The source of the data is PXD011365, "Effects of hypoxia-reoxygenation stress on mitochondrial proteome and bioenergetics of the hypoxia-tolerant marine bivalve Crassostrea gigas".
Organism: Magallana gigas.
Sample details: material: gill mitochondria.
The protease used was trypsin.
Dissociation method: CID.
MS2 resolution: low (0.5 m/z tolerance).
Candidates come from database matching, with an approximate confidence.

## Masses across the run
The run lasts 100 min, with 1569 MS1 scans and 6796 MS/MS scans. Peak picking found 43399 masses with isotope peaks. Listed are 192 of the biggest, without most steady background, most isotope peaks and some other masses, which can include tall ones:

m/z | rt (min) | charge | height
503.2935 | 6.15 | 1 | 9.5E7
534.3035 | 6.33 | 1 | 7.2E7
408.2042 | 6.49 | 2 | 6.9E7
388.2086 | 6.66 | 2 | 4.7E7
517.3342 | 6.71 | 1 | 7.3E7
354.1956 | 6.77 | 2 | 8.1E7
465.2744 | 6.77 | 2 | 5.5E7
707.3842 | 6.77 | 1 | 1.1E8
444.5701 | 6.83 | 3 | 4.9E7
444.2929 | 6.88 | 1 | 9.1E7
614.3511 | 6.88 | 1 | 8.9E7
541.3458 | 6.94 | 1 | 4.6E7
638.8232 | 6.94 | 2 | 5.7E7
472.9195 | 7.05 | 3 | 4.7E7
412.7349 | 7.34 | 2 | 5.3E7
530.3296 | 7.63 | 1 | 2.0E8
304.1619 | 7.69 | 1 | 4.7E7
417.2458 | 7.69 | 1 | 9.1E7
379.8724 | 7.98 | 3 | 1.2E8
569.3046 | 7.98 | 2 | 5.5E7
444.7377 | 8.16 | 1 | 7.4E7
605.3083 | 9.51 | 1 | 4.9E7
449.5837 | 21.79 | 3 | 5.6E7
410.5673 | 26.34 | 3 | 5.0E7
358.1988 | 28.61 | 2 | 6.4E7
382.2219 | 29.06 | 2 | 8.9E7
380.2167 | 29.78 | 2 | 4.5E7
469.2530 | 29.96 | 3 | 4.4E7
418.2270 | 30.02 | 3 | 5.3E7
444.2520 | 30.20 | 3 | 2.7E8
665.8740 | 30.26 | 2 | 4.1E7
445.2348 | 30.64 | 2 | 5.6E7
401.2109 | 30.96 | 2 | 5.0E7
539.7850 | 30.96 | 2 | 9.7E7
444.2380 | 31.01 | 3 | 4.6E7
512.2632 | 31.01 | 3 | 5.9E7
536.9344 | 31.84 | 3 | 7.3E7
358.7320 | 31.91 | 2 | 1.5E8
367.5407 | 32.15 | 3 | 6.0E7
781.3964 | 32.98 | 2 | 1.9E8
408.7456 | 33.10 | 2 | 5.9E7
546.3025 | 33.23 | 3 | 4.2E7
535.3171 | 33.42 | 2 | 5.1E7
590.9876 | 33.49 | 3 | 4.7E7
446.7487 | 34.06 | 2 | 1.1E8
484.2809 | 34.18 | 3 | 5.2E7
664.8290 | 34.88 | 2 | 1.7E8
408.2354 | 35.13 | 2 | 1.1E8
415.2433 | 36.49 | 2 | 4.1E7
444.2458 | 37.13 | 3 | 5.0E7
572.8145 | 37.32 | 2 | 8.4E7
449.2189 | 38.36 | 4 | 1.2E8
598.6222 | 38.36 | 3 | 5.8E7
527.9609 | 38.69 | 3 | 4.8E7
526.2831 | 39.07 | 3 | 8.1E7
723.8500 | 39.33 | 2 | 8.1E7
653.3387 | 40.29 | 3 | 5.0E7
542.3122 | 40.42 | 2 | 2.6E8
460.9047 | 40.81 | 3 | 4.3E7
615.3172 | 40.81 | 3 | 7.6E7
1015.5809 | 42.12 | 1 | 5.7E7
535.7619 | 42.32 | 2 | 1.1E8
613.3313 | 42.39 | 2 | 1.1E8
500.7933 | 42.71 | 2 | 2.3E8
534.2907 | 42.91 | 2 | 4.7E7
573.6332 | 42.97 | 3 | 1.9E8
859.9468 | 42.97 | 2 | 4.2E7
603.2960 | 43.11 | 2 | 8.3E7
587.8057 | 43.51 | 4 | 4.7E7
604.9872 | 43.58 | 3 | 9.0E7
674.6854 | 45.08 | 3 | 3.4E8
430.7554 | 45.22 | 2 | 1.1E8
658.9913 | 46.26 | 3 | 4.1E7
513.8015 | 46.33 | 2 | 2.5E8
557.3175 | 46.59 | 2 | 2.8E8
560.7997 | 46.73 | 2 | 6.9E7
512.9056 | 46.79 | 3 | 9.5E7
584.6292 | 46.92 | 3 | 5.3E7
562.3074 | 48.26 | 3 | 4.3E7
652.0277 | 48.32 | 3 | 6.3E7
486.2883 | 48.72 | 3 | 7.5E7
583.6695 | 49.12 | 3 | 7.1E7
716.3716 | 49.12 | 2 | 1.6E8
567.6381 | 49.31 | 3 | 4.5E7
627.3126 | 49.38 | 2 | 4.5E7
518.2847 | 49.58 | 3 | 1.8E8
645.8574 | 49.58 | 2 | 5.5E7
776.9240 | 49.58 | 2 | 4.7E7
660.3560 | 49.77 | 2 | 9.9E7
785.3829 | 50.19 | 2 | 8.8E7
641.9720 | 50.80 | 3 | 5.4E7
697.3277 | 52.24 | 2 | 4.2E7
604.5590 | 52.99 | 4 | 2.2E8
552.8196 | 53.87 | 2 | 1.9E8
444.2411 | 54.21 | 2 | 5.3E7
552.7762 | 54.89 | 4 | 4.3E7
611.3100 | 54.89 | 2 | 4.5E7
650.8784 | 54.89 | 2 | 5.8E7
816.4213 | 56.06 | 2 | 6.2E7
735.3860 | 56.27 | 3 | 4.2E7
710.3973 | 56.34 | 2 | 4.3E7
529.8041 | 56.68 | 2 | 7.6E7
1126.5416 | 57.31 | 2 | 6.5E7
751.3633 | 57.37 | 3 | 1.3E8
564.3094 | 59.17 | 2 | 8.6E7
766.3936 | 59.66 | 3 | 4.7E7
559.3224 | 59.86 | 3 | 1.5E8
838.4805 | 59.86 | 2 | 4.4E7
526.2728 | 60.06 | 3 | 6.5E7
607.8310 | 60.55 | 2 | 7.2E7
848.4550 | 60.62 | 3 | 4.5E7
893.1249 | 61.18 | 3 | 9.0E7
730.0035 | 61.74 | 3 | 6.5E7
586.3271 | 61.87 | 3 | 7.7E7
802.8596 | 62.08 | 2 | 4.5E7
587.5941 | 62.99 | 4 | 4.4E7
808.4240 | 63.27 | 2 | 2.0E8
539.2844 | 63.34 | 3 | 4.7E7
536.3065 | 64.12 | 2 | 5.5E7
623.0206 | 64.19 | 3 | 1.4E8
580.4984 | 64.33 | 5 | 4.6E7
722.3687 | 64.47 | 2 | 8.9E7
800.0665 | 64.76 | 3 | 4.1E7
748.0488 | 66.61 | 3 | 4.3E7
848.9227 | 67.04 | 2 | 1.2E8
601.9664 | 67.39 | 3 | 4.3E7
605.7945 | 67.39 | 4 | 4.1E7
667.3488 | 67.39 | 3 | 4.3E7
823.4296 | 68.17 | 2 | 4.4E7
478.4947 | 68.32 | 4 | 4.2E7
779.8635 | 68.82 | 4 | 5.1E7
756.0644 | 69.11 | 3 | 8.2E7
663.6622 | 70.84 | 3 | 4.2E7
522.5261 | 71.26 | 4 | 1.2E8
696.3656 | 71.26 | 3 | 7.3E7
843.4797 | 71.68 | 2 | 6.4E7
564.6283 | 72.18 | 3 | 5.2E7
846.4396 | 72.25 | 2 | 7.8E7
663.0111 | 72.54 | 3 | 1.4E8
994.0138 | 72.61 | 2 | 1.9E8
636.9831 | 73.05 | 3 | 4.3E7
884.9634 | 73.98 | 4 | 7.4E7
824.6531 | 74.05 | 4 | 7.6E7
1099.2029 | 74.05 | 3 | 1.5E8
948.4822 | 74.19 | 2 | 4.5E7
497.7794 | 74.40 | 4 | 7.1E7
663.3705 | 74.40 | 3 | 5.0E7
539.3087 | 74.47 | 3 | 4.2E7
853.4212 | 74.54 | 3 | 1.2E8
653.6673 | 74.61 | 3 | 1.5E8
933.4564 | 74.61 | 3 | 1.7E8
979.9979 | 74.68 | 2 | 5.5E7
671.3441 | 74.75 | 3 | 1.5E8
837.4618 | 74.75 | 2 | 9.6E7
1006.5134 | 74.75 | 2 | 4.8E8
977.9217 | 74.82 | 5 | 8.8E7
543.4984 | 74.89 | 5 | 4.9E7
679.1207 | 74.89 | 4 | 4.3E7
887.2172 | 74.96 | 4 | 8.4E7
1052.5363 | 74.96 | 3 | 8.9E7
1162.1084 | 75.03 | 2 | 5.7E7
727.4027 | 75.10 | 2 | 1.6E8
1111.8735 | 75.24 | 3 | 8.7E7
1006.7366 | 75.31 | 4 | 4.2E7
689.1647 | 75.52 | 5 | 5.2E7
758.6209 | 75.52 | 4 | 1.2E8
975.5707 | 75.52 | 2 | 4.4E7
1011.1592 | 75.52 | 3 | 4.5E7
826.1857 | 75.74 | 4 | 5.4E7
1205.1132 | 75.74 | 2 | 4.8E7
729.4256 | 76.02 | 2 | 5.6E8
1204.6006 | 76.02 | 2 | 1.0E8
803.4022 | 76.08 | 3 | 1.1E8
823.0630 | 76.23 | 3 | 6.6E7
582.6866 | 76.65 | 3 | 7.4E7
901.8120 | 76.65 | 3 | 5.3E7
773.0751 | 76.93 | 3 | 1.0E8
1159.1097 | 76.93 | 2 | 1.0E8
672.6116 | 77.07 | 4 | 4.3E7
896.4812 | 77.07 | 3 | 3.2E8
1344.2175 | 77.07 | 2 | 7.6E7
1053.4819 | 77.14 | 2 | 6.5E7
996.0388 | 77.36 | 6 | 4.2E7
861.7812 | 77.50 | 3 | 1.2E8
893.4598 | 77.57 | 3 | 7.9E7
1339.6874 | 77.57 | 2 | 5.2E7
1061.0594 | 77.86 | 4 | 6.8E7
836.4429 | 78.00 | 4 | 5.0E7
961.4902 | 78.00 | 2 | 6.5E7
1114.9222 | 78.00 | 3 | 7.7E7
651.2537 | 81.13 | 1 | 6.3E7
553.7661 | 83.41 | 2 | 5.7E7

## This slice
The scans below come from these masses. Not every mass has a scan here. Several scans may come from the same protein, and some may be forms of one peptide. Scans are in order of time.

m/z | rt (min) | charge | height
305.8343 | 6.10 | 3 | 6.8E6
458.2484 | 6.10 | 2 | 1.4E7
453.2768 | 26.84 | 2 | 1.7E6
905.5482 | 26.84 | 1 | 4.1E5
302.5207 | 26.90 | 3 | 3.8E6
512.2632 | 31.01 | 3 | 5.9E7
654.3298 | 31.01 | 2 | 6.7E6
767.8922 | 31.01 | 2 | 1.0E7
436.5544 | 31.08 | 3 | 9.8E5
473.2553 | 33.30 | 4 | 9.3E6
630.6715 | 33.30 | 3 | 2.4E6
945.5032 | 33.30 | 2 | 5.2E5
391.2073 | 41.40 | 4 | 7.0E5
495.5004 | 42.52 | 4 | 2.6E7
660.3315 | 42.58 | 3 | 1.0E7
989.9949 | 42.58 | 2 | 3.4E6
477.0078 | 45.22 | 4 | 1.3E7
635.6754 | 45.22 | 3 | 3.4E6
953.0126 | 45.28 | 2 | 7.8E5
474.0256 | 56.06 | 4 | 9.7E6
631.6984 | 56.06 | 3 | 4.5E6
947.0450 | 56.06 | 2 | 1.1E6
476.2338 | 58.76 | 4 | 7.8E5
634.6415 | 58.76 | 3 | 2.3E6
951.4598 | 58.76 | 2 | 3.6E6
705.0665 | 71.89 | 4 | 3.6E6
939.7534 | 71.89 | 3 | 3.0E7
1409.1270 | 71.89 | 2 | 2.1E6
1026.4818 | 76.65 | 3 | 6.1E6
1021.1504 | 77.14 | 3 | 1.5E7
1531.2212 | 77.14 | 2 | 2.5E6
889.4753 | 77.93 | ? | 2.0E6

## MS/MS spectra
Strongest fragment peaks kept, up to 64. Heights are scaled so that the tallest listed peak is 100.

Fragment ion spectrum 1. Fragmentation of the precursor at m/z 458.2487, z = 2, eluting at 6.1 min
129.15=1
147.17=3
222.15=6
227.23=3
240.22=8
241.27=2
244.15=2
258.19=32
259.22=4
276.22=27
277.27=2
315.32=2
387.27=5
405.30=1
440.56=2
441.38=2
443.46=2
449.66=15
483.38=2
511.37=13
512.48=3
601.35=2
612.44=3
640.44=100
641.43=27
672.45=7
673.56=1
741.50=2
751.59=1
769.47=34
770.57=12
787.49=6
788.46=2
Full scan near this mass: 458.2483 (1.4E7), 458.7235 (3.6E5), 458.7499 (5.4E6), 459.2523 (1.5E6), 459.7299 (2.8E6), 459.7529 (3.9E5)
Candidate sequences:
1. SRAPVEEK [firm, 99%]
Fragment assignments: 129.15: y1-H2O, 147.17: y1, 227.23: b2-NH3, 244.15: b2, 258.19: y2-H2O, 276.22: y2, 387.27: y3-H2O, 405.30: y3, 511.37: b5, 512.48: b5 13C, 601.35: y5, 612.44: a6, 640.44: b6, 641.43: b6 13C, 672.45: y6, 673.56: y6 13C, 769.47: b7, 770.57: b7 13C

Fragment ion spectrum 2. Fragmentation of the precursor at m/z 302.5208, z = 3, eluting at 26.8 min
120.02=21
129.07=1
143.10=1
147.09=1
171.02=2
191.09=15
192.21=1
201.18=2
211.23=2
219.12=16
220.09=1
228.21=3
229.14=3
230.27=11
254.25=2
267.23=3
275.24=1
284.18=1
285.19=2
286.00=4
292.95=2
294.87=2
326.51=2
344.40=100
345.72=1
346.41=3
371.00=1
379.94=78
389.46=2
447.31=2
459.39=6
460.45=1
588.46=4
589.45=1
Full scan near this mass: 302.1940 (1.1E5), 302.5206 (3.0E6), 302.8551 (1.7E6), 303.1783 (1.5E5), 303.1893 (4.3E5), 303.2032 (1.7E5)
Candidate sequences:
1. FAVELAKK [firm, 99%]
Fragment assignments: 120.02: immonium F, 191.09: a2 or y5-H2O+++, 219.12: b2, 230.27: y4++, 344.40: y6++, 346.41: y3, 379.94: y7++, 447.31: b4, 459.39: y4, 460.45: y4 13C, 588.46: y5, 589.45: y5 13C

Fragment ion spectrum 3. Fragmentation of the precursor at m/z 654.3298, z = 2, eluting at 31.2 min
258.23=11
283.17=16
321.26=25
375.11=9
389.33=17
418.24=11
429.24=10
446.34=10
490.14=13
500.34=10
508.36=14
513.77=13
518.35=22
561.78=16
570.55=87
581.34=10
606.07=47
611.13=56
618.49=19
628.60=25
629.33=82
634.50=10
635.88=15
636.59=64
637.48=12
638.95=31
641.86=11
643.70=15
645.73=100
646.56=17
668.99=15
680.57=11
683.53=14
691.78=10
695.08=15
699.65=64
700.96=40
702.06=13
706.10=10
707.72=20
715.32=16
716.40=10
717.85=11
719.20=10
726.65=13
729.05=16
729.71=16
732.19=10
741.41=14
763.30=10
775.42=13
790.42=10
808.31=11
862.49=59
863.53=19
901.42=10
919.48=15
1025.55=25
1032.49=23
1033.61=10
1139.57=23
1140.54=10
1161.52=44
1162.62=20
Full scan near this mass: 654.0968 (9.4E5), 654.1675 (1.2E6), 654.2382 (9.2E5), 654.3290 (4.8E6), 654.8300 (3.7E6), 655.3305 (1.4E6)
Candidate sequences:
1. PANYSEKELEK [firm, 99%]
Fragment assignments: 283.17: b3, 389.33: y3, 418.24: a4, 429.24: b4-NH3, 446.34: b4, 500.34: y4-H2O, 518.35: y4, 570.55: y9++, 606.07: y10++, 645.73: p-H2O++, 775.42: y6, 790.42: b7, 862.49: y7, 863.53: y7 13C, 901.42: b8-H2O, 919.48: b8, 1025.55: y8, 1032.49: b9, 1033.61: b9 13C, 1139.57: y9, 1140.54: y9 13C, 1161.52: b10, 1162.62: b10 13C

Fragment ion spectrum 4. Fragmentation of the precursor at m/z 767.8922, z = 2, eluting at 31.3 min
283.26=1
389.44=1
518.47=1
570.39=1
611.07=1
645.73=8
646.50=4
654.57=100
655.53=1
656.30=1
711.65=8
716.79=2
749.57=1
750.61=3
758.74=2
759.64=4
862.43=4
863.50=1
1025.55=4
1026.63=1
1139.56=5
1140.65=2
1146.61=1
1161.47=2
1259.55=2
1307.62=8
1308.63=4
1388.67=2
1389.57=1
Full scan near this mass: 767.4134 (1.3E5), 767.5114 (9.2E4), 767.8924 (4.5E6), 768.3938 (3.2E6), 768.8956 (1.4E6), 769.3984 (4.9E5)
Relative to scan 3, the neutral mass is about 227.12 Da heavier. The two peak together, so the shorter may have broken off the longer in the ion source. Shared peaks include scan 3's y7, y8 and y9. Shifted by that mass: that scan's b8 to 1146.61 (b10 here), b10 to 1388.67 (b12 here).
Candidate sequences:
1. INPANYSEKELEK [firm, 99%]
Fragment assignments: 654.57: y11++, 656.30: b6-NH3, 711.65: y12++, 862.43: y7, 863.50: y7 13C, 1025.55: y8, 1026.63: y8 13C, 1139.56: y9, 1140.65: y9 13C, 1146.61: b10, 1307.62: y11, 1308.63: y11 13C, 1388.67: b12, 1389.57: b12 13C

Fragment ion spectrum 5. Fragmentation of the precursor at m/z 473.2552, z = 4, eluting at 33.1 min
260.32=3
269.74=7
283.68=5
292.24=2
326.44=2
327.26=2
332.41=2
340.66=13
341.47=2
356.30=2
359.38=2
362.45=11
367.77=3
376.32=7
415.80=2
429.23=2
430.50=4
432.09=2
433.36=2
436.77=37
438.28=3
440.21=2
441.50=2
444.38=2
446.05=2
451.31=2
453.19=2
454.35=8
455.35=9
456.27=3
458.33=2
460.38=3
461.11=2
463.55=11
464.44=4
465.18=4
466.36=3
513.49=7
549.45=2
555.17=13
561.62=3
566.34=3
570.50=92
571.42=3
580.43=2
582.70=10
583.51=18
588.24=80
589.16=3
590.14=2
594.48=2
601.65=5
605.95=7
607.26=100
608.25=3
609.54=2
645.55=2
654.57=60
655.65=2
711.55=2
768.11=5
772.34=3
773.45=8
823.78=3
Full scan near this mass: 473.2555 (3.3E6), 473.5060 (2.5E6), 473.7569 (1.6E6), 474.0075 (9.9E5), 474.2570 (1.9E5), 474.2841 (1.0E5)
Candidate sequences:
1. AGVKINPANYSEKELEK [firm, 99%]
Fragment assignments: 340.66: b7++, 376.32: b8++, 436.77: y11+++, 451.31: b5-H2O, 513.49: y8++, 555.17: y14+++, 566.34: b6-NH3, 570.50: y9++, 583.51: b6, 588.24: y15+++, 605.95: y10++, 607.26: y16+++, 654.57: y11++, 768.11: y13++

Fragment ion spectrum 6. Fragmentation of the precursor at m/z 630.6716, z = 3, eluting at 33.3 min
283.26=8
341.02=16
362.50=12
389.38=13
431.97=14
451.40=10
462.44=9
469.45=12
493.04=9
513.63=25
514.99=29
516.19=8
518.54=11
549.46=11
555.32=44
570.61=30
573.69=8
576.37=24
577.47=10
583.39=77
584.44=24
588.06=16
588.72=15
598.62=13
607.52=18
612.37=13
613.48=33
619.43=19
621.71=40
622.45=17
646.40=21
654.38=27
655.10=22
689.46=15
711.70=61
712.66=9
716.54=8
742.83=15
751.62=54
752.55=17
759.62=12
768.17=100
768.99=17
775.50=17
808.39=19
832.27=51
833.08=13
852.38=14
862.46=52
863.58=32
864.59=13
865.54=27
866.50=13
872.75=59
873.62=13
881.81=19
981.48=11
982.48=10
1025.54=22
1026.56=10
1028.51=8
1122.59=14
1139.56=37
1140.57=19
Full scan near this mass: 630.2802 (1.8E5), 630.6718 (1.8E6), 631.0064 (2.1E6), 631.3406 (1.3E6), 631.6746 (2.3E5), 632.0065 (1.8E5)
Same neutral mass as scan 5, at another charge and at about the same time. The peaks in common include scan 5's b6, b7++, y8++, y9++, y11++, y13++ and y14+++.
Candidate sequences:
1. AGVKINPANYSEKELEK [firm, 99%]
Fragment assignments: 283.26: b6-H2O++, 341.02: b7++, 389.38: y3, 431.97: y7++, 469.45: b5, 513.63: y8++, 514.99: b10++, 555.32: y14+++, 570.61: y9++, 583.39: b6, 584.44: b6 13C, 646.40: y5, 654.38: y11++, 711.70: y12++, 751.62: b14++, 768.17: y13++, 775.50: y6, 832.27: y14++, 862.46: y7, 863.58: y7 13C, 865.54: b9, 866.50: b9 13C, 872.75: b16++, 881.81: y15++, 1025.54: y8, 1026.56: y8 13C, 1028.51: b10, 1122.59: y9-NH3, 1139.56: y9, 1140.57: y9 13C

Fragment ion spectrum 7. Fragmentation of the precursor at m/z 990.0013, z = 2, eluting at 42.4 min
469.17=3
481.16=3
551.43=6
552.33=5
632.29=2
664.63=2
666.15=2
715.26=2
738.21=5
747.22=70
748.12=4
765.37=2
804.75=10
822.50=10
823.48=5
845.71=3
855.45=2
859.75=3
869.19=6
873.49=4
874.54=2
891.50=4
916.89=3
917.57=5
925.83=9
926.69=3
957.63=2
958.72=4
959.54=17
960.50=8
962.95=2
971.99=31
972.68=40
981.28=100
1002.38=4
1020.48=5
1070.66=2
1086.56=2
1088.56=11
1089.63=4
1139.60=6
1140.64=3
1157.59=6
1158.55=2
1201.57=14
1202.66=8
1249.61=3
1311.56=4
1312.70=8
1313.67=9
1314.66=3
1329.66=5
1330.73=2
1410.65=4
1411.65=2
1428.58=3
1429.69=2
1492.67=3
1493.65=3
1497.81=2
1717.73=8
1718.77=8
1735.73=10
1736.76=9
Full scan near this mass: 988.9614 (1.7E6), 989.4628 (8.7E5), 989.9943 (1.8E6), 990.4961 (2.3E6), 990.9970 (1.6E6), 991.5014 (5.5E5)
Candidate sequences:
1. ELEDYKLEHGTISGYPK [good, 90%]
Fragment assignments: 469.17: b4-H2O, 551.43: y5, 632.29: b5-H2O, 747.22: y13++, 765.37: y7, 804.75: y14++, 822.50: y8, 823.48: y8 13C, 869.19: y15++, 873.49: b7-H2O, 891.50: b7, 925.83: y16++, 959.54: y9, 960.50: y9 13C, 981.28: p-H2O++, 1002.38: b8-H2O, 1020.48: b8, 1070.66: y10-H2O, 1088.56: y10, 1089.63: y10 13C, 1139.60: b9-H2O, 1157.59: b9, 1158.55: b9 13C, 1201.57: y11, 1202.66: y11 13C, 1312.70: y12-NH3, 1329.66: y12, 1330.73: y12 13C, 1410.65: b12-H2O, 1428.58: b12, 1429.69: b12 13C, 1492.67: y13, 1493.65: y13 13C, 1497.81: b13-H2O, 1717.73: b15-H2O, 1735.73: b15

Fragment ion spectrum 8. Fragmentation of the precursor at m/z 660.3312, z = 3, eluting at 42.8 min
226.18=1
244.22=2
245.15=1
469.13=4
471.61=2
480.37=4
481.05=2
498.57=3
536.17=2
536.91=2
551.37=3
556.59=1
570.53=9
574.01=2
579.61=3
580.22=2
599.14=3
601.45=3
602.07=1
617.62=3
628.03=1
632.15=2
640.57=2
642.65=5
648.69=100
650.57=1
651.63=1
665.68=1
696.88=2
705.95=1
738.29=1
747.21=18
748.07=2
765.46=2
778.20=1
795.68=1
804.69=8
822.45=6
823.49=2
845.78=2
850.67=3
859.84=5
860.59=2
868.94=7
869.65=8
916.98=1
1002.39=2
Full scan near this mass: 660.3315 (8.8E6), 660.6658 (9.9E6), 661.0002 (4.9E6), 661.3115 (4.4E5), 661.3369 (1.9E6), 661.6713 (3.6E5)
Same neutral mass as scan 7, at another charge and at about the same time. The peaks in common include scan 7's y5, y7, y8, y13++ and y14++.
Candidate sequences:
1. ELEDYKLEHGTISGYPK [firm, 99%]
Fragment assignments: 244.22: y2, 480.37: y9++, 551.37: y5, 570.53: b9-H2O++, 601.45: y11++, 747.21: y13++, 765.46: y7, 804.69: y14++, 822.45: y8, 823.49: y8 13C

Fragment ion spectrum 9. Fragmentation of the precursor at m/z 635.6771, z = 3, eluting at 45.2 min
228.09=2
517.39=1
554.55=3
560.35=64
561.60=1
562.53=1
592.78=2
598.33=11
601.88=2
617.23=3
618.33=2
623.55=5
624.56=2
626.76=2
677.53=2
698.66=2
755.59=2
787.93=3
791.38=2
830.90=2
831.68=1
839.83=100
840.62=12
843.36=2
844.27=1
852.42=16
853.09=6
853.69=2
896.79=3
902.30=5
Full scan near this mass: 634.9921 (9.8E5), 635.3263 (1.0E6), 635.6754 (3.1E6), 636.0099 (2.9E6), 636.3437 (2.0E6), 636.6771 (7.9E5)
Candidate sequences:
1. INPANYSEKELEKITR [good, 90%]
Fragment assignments: 228.09: b2, 560.35: y14+++, 598.33: y15+++, 617.23: y10++, 755.59: y12++, 839.83: y14++, 896.79: y15++

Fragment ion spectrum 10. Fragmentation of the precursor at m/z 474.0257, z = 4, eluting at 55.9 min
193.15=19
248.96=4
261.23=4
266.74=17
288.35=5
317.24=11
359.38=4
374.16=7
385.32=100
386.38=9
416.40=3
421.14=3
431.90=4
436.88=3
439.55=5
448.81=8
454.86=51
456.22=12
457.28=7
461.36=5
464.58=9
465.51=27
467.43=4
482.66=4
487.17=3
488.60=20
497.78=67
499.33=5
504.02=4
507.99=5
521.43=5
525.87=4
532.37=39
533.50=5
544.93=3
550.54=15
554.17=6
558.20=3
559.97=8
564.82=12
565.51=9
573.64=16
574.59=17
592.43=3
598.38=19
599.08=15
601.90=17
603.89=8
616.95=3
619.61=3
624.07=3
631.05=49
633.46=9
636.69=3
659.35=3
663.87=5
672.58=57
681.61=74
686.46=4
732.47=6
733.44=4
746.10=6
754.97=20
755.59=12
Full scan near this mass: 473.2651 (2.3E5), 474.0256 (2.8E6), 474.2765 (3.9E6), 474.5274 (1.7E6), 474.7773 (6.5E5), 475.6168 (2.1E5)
Candidate sequences:
1. IIKPANHMIEITFPIR [firm, 99%]
Fragment assignments: 193.15: y3++, 266.74: y4++, 288.35: y2, 317.24: y5++, 385.32: y3, 386.38: y3 13C, 454.86: b12+++, 532.37: y4, 533.50: y4 13C, 565.51: b10-H2O++, 574.59: b10++, 631.05: b11++, 633.46: y5, 672.58: b12-H2O++, 681.61: b12++, 754.97: b13++

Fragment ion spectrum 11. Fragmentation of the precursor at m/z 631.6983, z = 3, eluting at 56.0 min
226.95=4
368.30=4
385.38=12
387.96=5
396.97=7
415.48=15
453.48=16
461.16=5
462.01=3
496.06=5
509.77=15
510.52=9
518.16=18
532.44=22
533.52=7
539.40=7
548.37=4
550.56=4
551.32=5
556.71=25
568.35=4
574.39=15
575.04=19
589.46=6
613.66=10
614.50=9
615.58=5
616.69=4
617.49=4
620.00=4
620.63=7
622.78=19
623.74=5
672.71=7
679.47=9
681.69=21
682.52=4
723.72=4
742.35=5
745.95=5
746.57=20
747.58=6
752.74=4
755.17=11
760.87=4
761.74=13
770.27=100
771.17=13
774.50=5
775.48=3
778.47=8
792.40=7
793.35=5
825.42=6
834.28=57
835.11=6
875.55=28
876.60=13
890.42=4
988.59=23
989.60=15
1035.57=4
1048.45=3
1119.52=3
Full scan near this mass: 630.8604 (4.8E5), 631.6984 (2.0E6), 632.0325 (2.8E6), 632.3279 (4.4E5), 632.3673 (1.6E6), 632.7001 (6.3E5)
Same neutral mass as scan 10, in a different charge state and at about the same time. Recurring here: that scan's b10++, b12++, b13++, y3 and y4.
Candidate sequences:
1. IIKPANHMIEITFPIR [firm, 99%]
Fragment assignments: 368.30: y3-NH3, 385.38: y3, 387.96: b7++, 453.48: b8++, 509.77: b9++, 532.44: y4, 533.52: y4 13C, 556.71: y14+++, 574.39: b10++, 681.69: b12++, 746.57: y6, 747.58: y6 13C, 755.17: b13++, 770.27: y13++, 774.50: b7, 834.28: y14++, 875.55: y7, 876.60: y7 13C, 988.59: y8, 989.60: y8 13C

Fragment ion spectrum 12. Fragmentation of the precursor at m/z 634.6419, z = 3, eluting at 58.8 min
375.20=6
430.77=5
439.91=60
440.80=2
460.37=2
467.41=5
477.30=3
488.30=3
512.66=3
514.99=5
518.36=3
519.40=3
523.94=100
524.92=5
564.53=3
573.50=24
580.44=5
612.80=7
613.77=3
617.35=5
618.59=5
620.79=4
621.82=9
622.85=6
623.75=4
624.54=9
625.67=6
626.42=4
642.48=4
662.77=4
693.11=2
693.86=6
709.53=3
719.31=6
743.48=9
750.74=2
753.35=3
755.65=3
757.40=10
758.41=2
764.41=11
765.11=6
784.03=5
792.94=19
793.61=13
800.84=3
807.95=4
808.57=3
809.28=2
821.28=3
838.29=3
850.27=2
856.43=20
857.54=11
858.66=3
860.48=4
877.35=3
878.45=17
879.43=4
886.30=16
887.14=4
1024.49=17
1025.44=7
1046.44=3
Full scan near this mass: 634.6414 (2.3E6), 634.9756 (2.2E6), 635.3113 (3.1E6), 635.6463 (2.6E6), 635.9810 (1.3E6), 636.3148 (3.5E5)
Candidate sequences:
1. GFIGPGIDVPAPDM(ox)GTGER [good, 90%]
Fragment assignments: 375.20: b4, 439.91: y8++, 523.94: y10++, 573.50: y11++, 621.82: y12-H2O++, 757.40: b8, 758.41: b8 13C, 764.41: y15++, 792.94: y16++, 856.43: b9, 857.54: b9 13C, 878.45: y8, 879.43: y8 13C, 1024.49: b11, 1025.44: b11 13C, 1046.44: y10

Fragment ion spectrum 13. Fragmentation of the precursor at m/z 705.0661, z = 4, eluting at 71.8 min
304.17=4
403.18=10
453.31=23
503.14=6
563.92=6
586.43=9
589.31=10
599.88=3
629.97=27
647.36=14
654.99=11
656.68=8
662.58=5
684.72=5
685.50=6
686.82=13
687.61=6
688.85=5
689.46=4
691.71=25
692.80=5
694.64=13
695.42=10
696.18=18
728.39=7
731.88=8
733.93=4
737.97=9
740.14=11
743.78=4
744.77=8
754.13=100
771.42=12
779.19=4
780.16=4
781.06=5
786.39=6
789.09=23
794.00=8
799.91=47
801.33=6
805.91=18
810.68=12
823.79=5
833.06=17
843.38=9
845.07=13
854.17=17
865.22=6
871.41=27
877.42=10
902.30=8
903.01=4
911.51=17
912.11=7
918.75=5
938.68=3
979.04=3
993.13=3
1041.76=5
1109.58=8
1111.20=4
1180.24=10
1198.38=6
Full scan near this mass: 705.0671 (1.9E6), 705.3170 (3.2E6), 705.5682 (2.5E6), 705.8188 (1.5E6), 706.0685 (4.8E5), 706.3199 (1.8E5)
Candidate sequences:
1. STDVGEEDYDSLTFSQTVDKFYDR [firm, 99%]
Fragment assignments: 304.17: b3, 403.18: b4, 453.31: y3, 586.43: y9++, 589.31: b6, 629.97: y10++, 647.36: b12-H2O++, 656.68: b12++ or y16-H2O+++, 728.39: y5, 754.13: y12++, 771.42: b14-H2O++, 799.91: y20-H2O+++, 805.91: y20+++, 810.68: y13++, 823.79: b15++, 843.38: y6, 845.07: y14-H2O++, 854.17: y14++, 877.42: y22+++, 911.51: y15++, 938.68: b17++, 979.04: b18-H2O++, 993.13: y16++, 1109.58: b20++, 1198.38: b11

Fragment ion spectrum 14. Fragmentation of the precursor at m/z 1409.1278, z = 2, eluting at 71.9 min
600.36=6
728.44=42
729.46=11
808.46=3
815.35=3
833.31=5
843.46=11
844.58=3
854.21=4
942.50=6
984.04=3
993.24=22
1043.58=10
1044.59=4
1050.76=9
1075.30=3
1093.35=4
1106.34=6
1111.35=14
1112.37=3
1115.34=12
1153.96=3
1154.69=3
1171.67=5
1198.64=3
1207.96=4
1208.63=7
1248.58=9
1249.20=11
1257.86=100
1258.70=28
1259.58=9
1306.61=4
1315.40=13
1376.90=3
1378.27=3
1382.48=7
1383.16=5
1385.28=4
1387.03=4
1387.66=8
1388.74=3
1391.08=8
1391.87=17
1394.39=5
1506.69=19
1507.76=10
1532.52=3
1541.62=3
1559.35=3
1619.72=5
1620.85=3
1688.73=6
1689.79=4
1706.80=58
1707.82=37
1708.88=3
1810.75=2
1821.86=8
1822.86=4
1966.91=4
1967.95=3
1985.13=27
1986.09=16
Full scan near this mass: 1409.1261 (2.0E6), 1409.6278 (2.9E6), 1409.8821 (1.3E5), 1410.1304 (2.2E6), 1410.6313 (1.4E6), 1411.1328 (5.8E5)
The same neutral mass as scan 13, in a different charge state and at about the same time. Recurring here: that scan's b11, y5, y6, y14++ and y16++.
Candidate sequences:
1. STDVGEEDYDSLTFSQTVDKFYDR [firm, 99%]
Fragment assignments: 600.36: y4, 728.44: y5, 729.46: y5 13C, 815.35: b8-H2O, 833.31: b8, 843.46: y6, 844.58: y6 13C, 854.21: y14++, 942.50: y7, 993.24: y16++, 1043.58: y8, 1044.59: y8 13C, 1050.76: y17++, 1093.35: b10-H2O, 1111.35: b10, 1112.37: b10 13C, 1115.34: y18++, 1154.69: y9-NH3, 1171.67: y9, 1198.64: b11, 1248.58: y21-H2O++, 1257.86: y21++, 1315.40: y22++, 1387.66: y11-H2O, 1506.69: y12, 1507.76: y12 13C, 1541.62: b14-H2O, 1619.72: y13, 1620.85: y13 13C, 1706.80: y14, 1707.82: y14 13C, 1821.86: y15, 1822.86: y15 13C, 1966.91: y16-H2O, 1985.13: y16, 1986.09: y16 13C

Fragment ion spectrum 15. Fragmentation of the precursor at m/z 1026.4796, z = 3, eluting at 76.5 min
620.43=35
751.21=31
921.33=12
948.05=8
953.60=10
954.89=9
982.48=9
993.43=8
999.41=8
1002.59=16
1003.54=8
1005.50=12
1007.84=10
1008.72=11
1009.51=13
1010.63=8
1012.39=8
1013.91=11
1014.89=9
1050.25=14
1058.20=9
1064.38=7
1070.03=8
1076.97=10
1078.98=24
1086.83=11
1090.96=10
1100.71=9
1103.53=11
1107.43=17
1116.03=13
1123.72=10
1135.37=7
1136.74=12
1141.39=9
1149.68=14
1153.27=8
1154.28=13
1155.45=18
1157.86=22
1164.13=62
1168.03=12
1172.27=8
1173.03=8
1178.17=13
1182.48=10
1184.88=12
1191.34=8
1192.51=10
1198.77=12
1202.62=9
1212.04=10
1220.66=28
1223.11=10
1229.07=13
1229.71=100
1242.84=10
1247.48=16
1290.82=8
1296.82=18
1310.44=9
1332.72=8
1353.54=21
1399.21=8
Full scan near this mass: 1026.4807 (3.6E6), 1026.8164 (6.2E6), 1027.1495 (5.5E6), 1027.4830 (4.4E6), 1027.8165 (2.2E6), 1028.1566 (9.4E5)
Candidate sequences:
1. GVFHGIENFINEASYMSM(ox)IGLMPGFGDK [tentative, 50%]
2. GVFHGIENFINEASYM(ox)SMIGLMPGFGDK [tentative, 40%]
These differ only in where the modification sits.
Fragment assignments for the first candidate: 620.43: y6, 751.21: y7, 921.33: y9, 982.48: y18++, 1070.03: b19-H2O++, 1078.98: b19++, 1107.43: b20++, 1164.13: b21++, 1229.71: b22++, 1290.82: y23++

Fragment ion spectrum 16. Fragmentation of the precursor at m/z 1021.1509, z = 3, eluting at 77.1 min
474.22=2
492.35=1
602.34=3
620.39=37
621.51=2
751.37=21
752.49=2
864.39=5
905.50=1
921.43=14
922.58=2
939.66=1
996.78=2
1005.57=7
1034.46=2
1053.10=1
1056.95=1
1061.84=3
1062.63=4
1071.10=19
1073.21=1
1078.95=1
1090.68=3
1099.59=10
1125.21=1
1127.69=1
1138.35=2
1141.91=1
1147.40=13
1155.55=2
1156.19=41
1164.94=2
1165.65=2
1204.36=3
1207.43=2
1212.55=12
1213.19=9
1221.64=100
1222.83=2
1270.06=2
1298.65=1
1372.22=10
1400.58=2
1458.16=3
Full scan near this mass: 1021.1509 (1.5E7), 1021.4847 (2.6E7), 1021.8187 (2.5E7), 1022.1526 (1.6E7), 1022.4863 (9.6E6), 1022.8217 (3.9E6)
Candidate sequences:
1. GVFHGIENFINEASYMSMIGLMPGFGDK [good, 90%]
Fragment assignments: 602.34: y6-H2O, 620.39: y6, 621.51: y6 13C, 751.37: y7, 752.49: y7 13C, 864.39: y8, 921.43: y9, 922.58: y9 13C, 1005.57: b18-H2O++, 1071.10: b19++, 1090.68: b20-H2O++, 1099.59: b20++, 1156.19: b21++, 1212.55: b22-H2O++, 1221.64: b22++, 1270.06: b23++, 1372.22: b25++, 1458.16: b27++

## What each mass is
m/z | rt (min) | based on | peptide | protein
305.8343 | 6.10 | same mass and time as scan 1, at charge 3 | SRAPVEEK | glutamate dehydrogenase [NAD(P)(+)] (K1QRQ2)
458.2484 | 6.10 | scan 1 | SRAPVEEK | glutamate dehydrogenase [NAD(P)(+)] (K1QRQ2)
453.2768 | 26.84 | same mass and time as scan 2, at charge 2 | FAVELAKK | glutamate dehydrogenase [NAD(P)(+)] (K1QRQ2)
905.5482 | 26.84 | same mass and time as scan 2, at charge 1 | FAVELAKK | glutamate dehydrogenase [NAD(P)(+)] (K1QRQ2)
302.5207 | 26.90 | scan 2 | FAVELAKK | glutamate dehydrogenase [NAD(P)(+)] (K1QRQ2)
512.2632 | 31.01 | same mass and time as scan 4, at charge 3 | INPANYSEKELEK | glutamate dehydrogenase [NAD(P)(+)] (K1QRQ2)
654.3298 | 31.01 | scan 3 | PANYSEKELEK | glutamate dehydrogenase [NAD(P)(+)] (K1QRQ2)
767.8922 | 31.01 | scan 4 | INPANYSEKELEK | glutamate dehydrogenase [NAD(P)(+)] (K1QRQ2)
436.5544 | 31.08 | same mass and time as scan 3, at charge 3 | PANYSEKELEK | glutamate dehydrogenase [NAD(P)(+)] (K1QRQ2)
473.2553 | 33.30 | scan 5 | AGVKINPANYSEKELEK | glutamate dehydrogenase [NAD(P)(+)] (K1QRQ2)
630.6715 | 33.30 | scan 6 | AGVKINPANYSEKELEK | glutamate dehydrogenase [NAD(P)(+)] (K1QRQ2)
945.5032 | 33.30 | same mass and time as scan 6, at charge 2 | AGVKINPANYSEKELEK | glutamate dehydrogenase [NAD(P)(+)] (K1QRQ2)
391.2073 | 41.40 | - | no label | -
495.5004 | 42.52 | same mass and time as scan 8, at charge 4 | ELEDYKLEHGTISGYPK | glutamate dehydrogenase [NAD(P)(+)] (K1QRQ2)
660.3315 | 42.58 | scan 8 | ELEDYKLEHGTISGYPK | glutamate dehydrogenase [NAD(P)(+)] (K1QRQ2)
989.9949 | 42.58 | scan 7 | ELEDYKLEHGTISGYPK | glutamate dehydrogenase [NAD(P)(+)] (K1QRQ2)
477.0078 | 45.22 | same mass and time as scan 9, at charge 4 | INPANYSEKELEKITR | glutamate dehydrogenase [NAD(P)(+)] (K1QRQ2)
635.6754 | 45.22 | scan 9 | INPANYSEKELEKITR | glutamate dehydrogenase [NAD(P)(+)] (K1QRQ2)
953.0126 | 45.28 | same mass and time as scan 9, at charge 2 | INPANYSEKELEKITR | glutamate dehydrogenase [NAD(P)(+)] (K1QRQ2)
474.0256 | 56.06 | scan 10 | IIKPANHMIEITFPIR | glutamate dehydrogenase [NAD(P)(+)] (K1QRQ2)
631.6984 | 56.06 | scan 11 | IIKPANHMIEITFPIR | glutamate dehydrogenase [NAD(P)(+)] (K1QRQ2)
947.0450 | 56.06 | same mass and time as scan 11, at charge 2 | IIKPANHMIEITFPIR | glutamate dehydrogenase [NAD(P)(+)] (K1QRQ2)
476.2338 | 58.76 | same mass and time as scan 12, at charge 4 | GFIGPGIDVPAPDM(ox)GTGER | glutamate dehydrogenase [NAD(P)(+)] (K1QRQ2)
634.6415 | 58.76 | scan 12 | GFIGPGIDVPAPDM(ox)GTGER | glutamate dehydrogenase [NAD(P)(+)] (K1QRQ2)
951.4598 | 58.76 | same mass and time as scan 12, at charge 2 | GFIGPGIDVPAPDM(ox)GTGER | glutamate dehydrogenase [NAD(P)(+)] (K1QRQ2)
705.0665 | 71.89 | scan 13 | STDVGEEDYDSLTFSQTVDKFYDR | glutamate dehydrogenase [NAD(P)(+)] (K1QRQ2)
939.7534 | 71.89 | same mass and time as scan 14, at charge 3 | STDVGEEDYDSLTFSQTVDKFYDR | glutamate dehydrogenase [NAD(P)(+)] (K1QRQ2)
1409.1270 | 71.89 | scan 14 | STDVGEEDYDSLTFSQTVDKFYDR | glutamate dehydrogenase [NAD(P)(+)] (K1QRQ2)
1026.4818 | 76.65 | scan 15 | GVFHGIENFINEASYMSM(ox)IGLMPGFGDK (site uncertain) | glutamate dehydrogenase [NAD(P)(+)] (K1QRQ2)
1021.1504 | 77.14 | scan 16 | GVFHGIENFINEASYMSMIGLMPGFGDK | glutamate dehydrogenase [NAD(P)(+)] (K1QRQ2)
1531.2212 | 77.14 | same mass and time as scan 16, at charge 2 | GVFHGIENFINEASYMSMIGLMPGFGDK | glutamate dehydrogenase [NAD(P)(+)] (K1QRQ2)
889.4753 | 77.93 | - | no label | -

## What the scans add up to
- Scans 1, 2, 3, 4, 5, 6, 7, 8, 9, 10, 11, 12, 13, 14, 15 and 16: 11 peptides of glutamate dehydrogenase [NAD(P)(+)] (CGI_10017227, K1QRQ2, Magallana gigas). These scans cover residues 36-59, 74-81, 91-106, 167-186, 188-214, 258-285 and 330-346 of its 542 residues.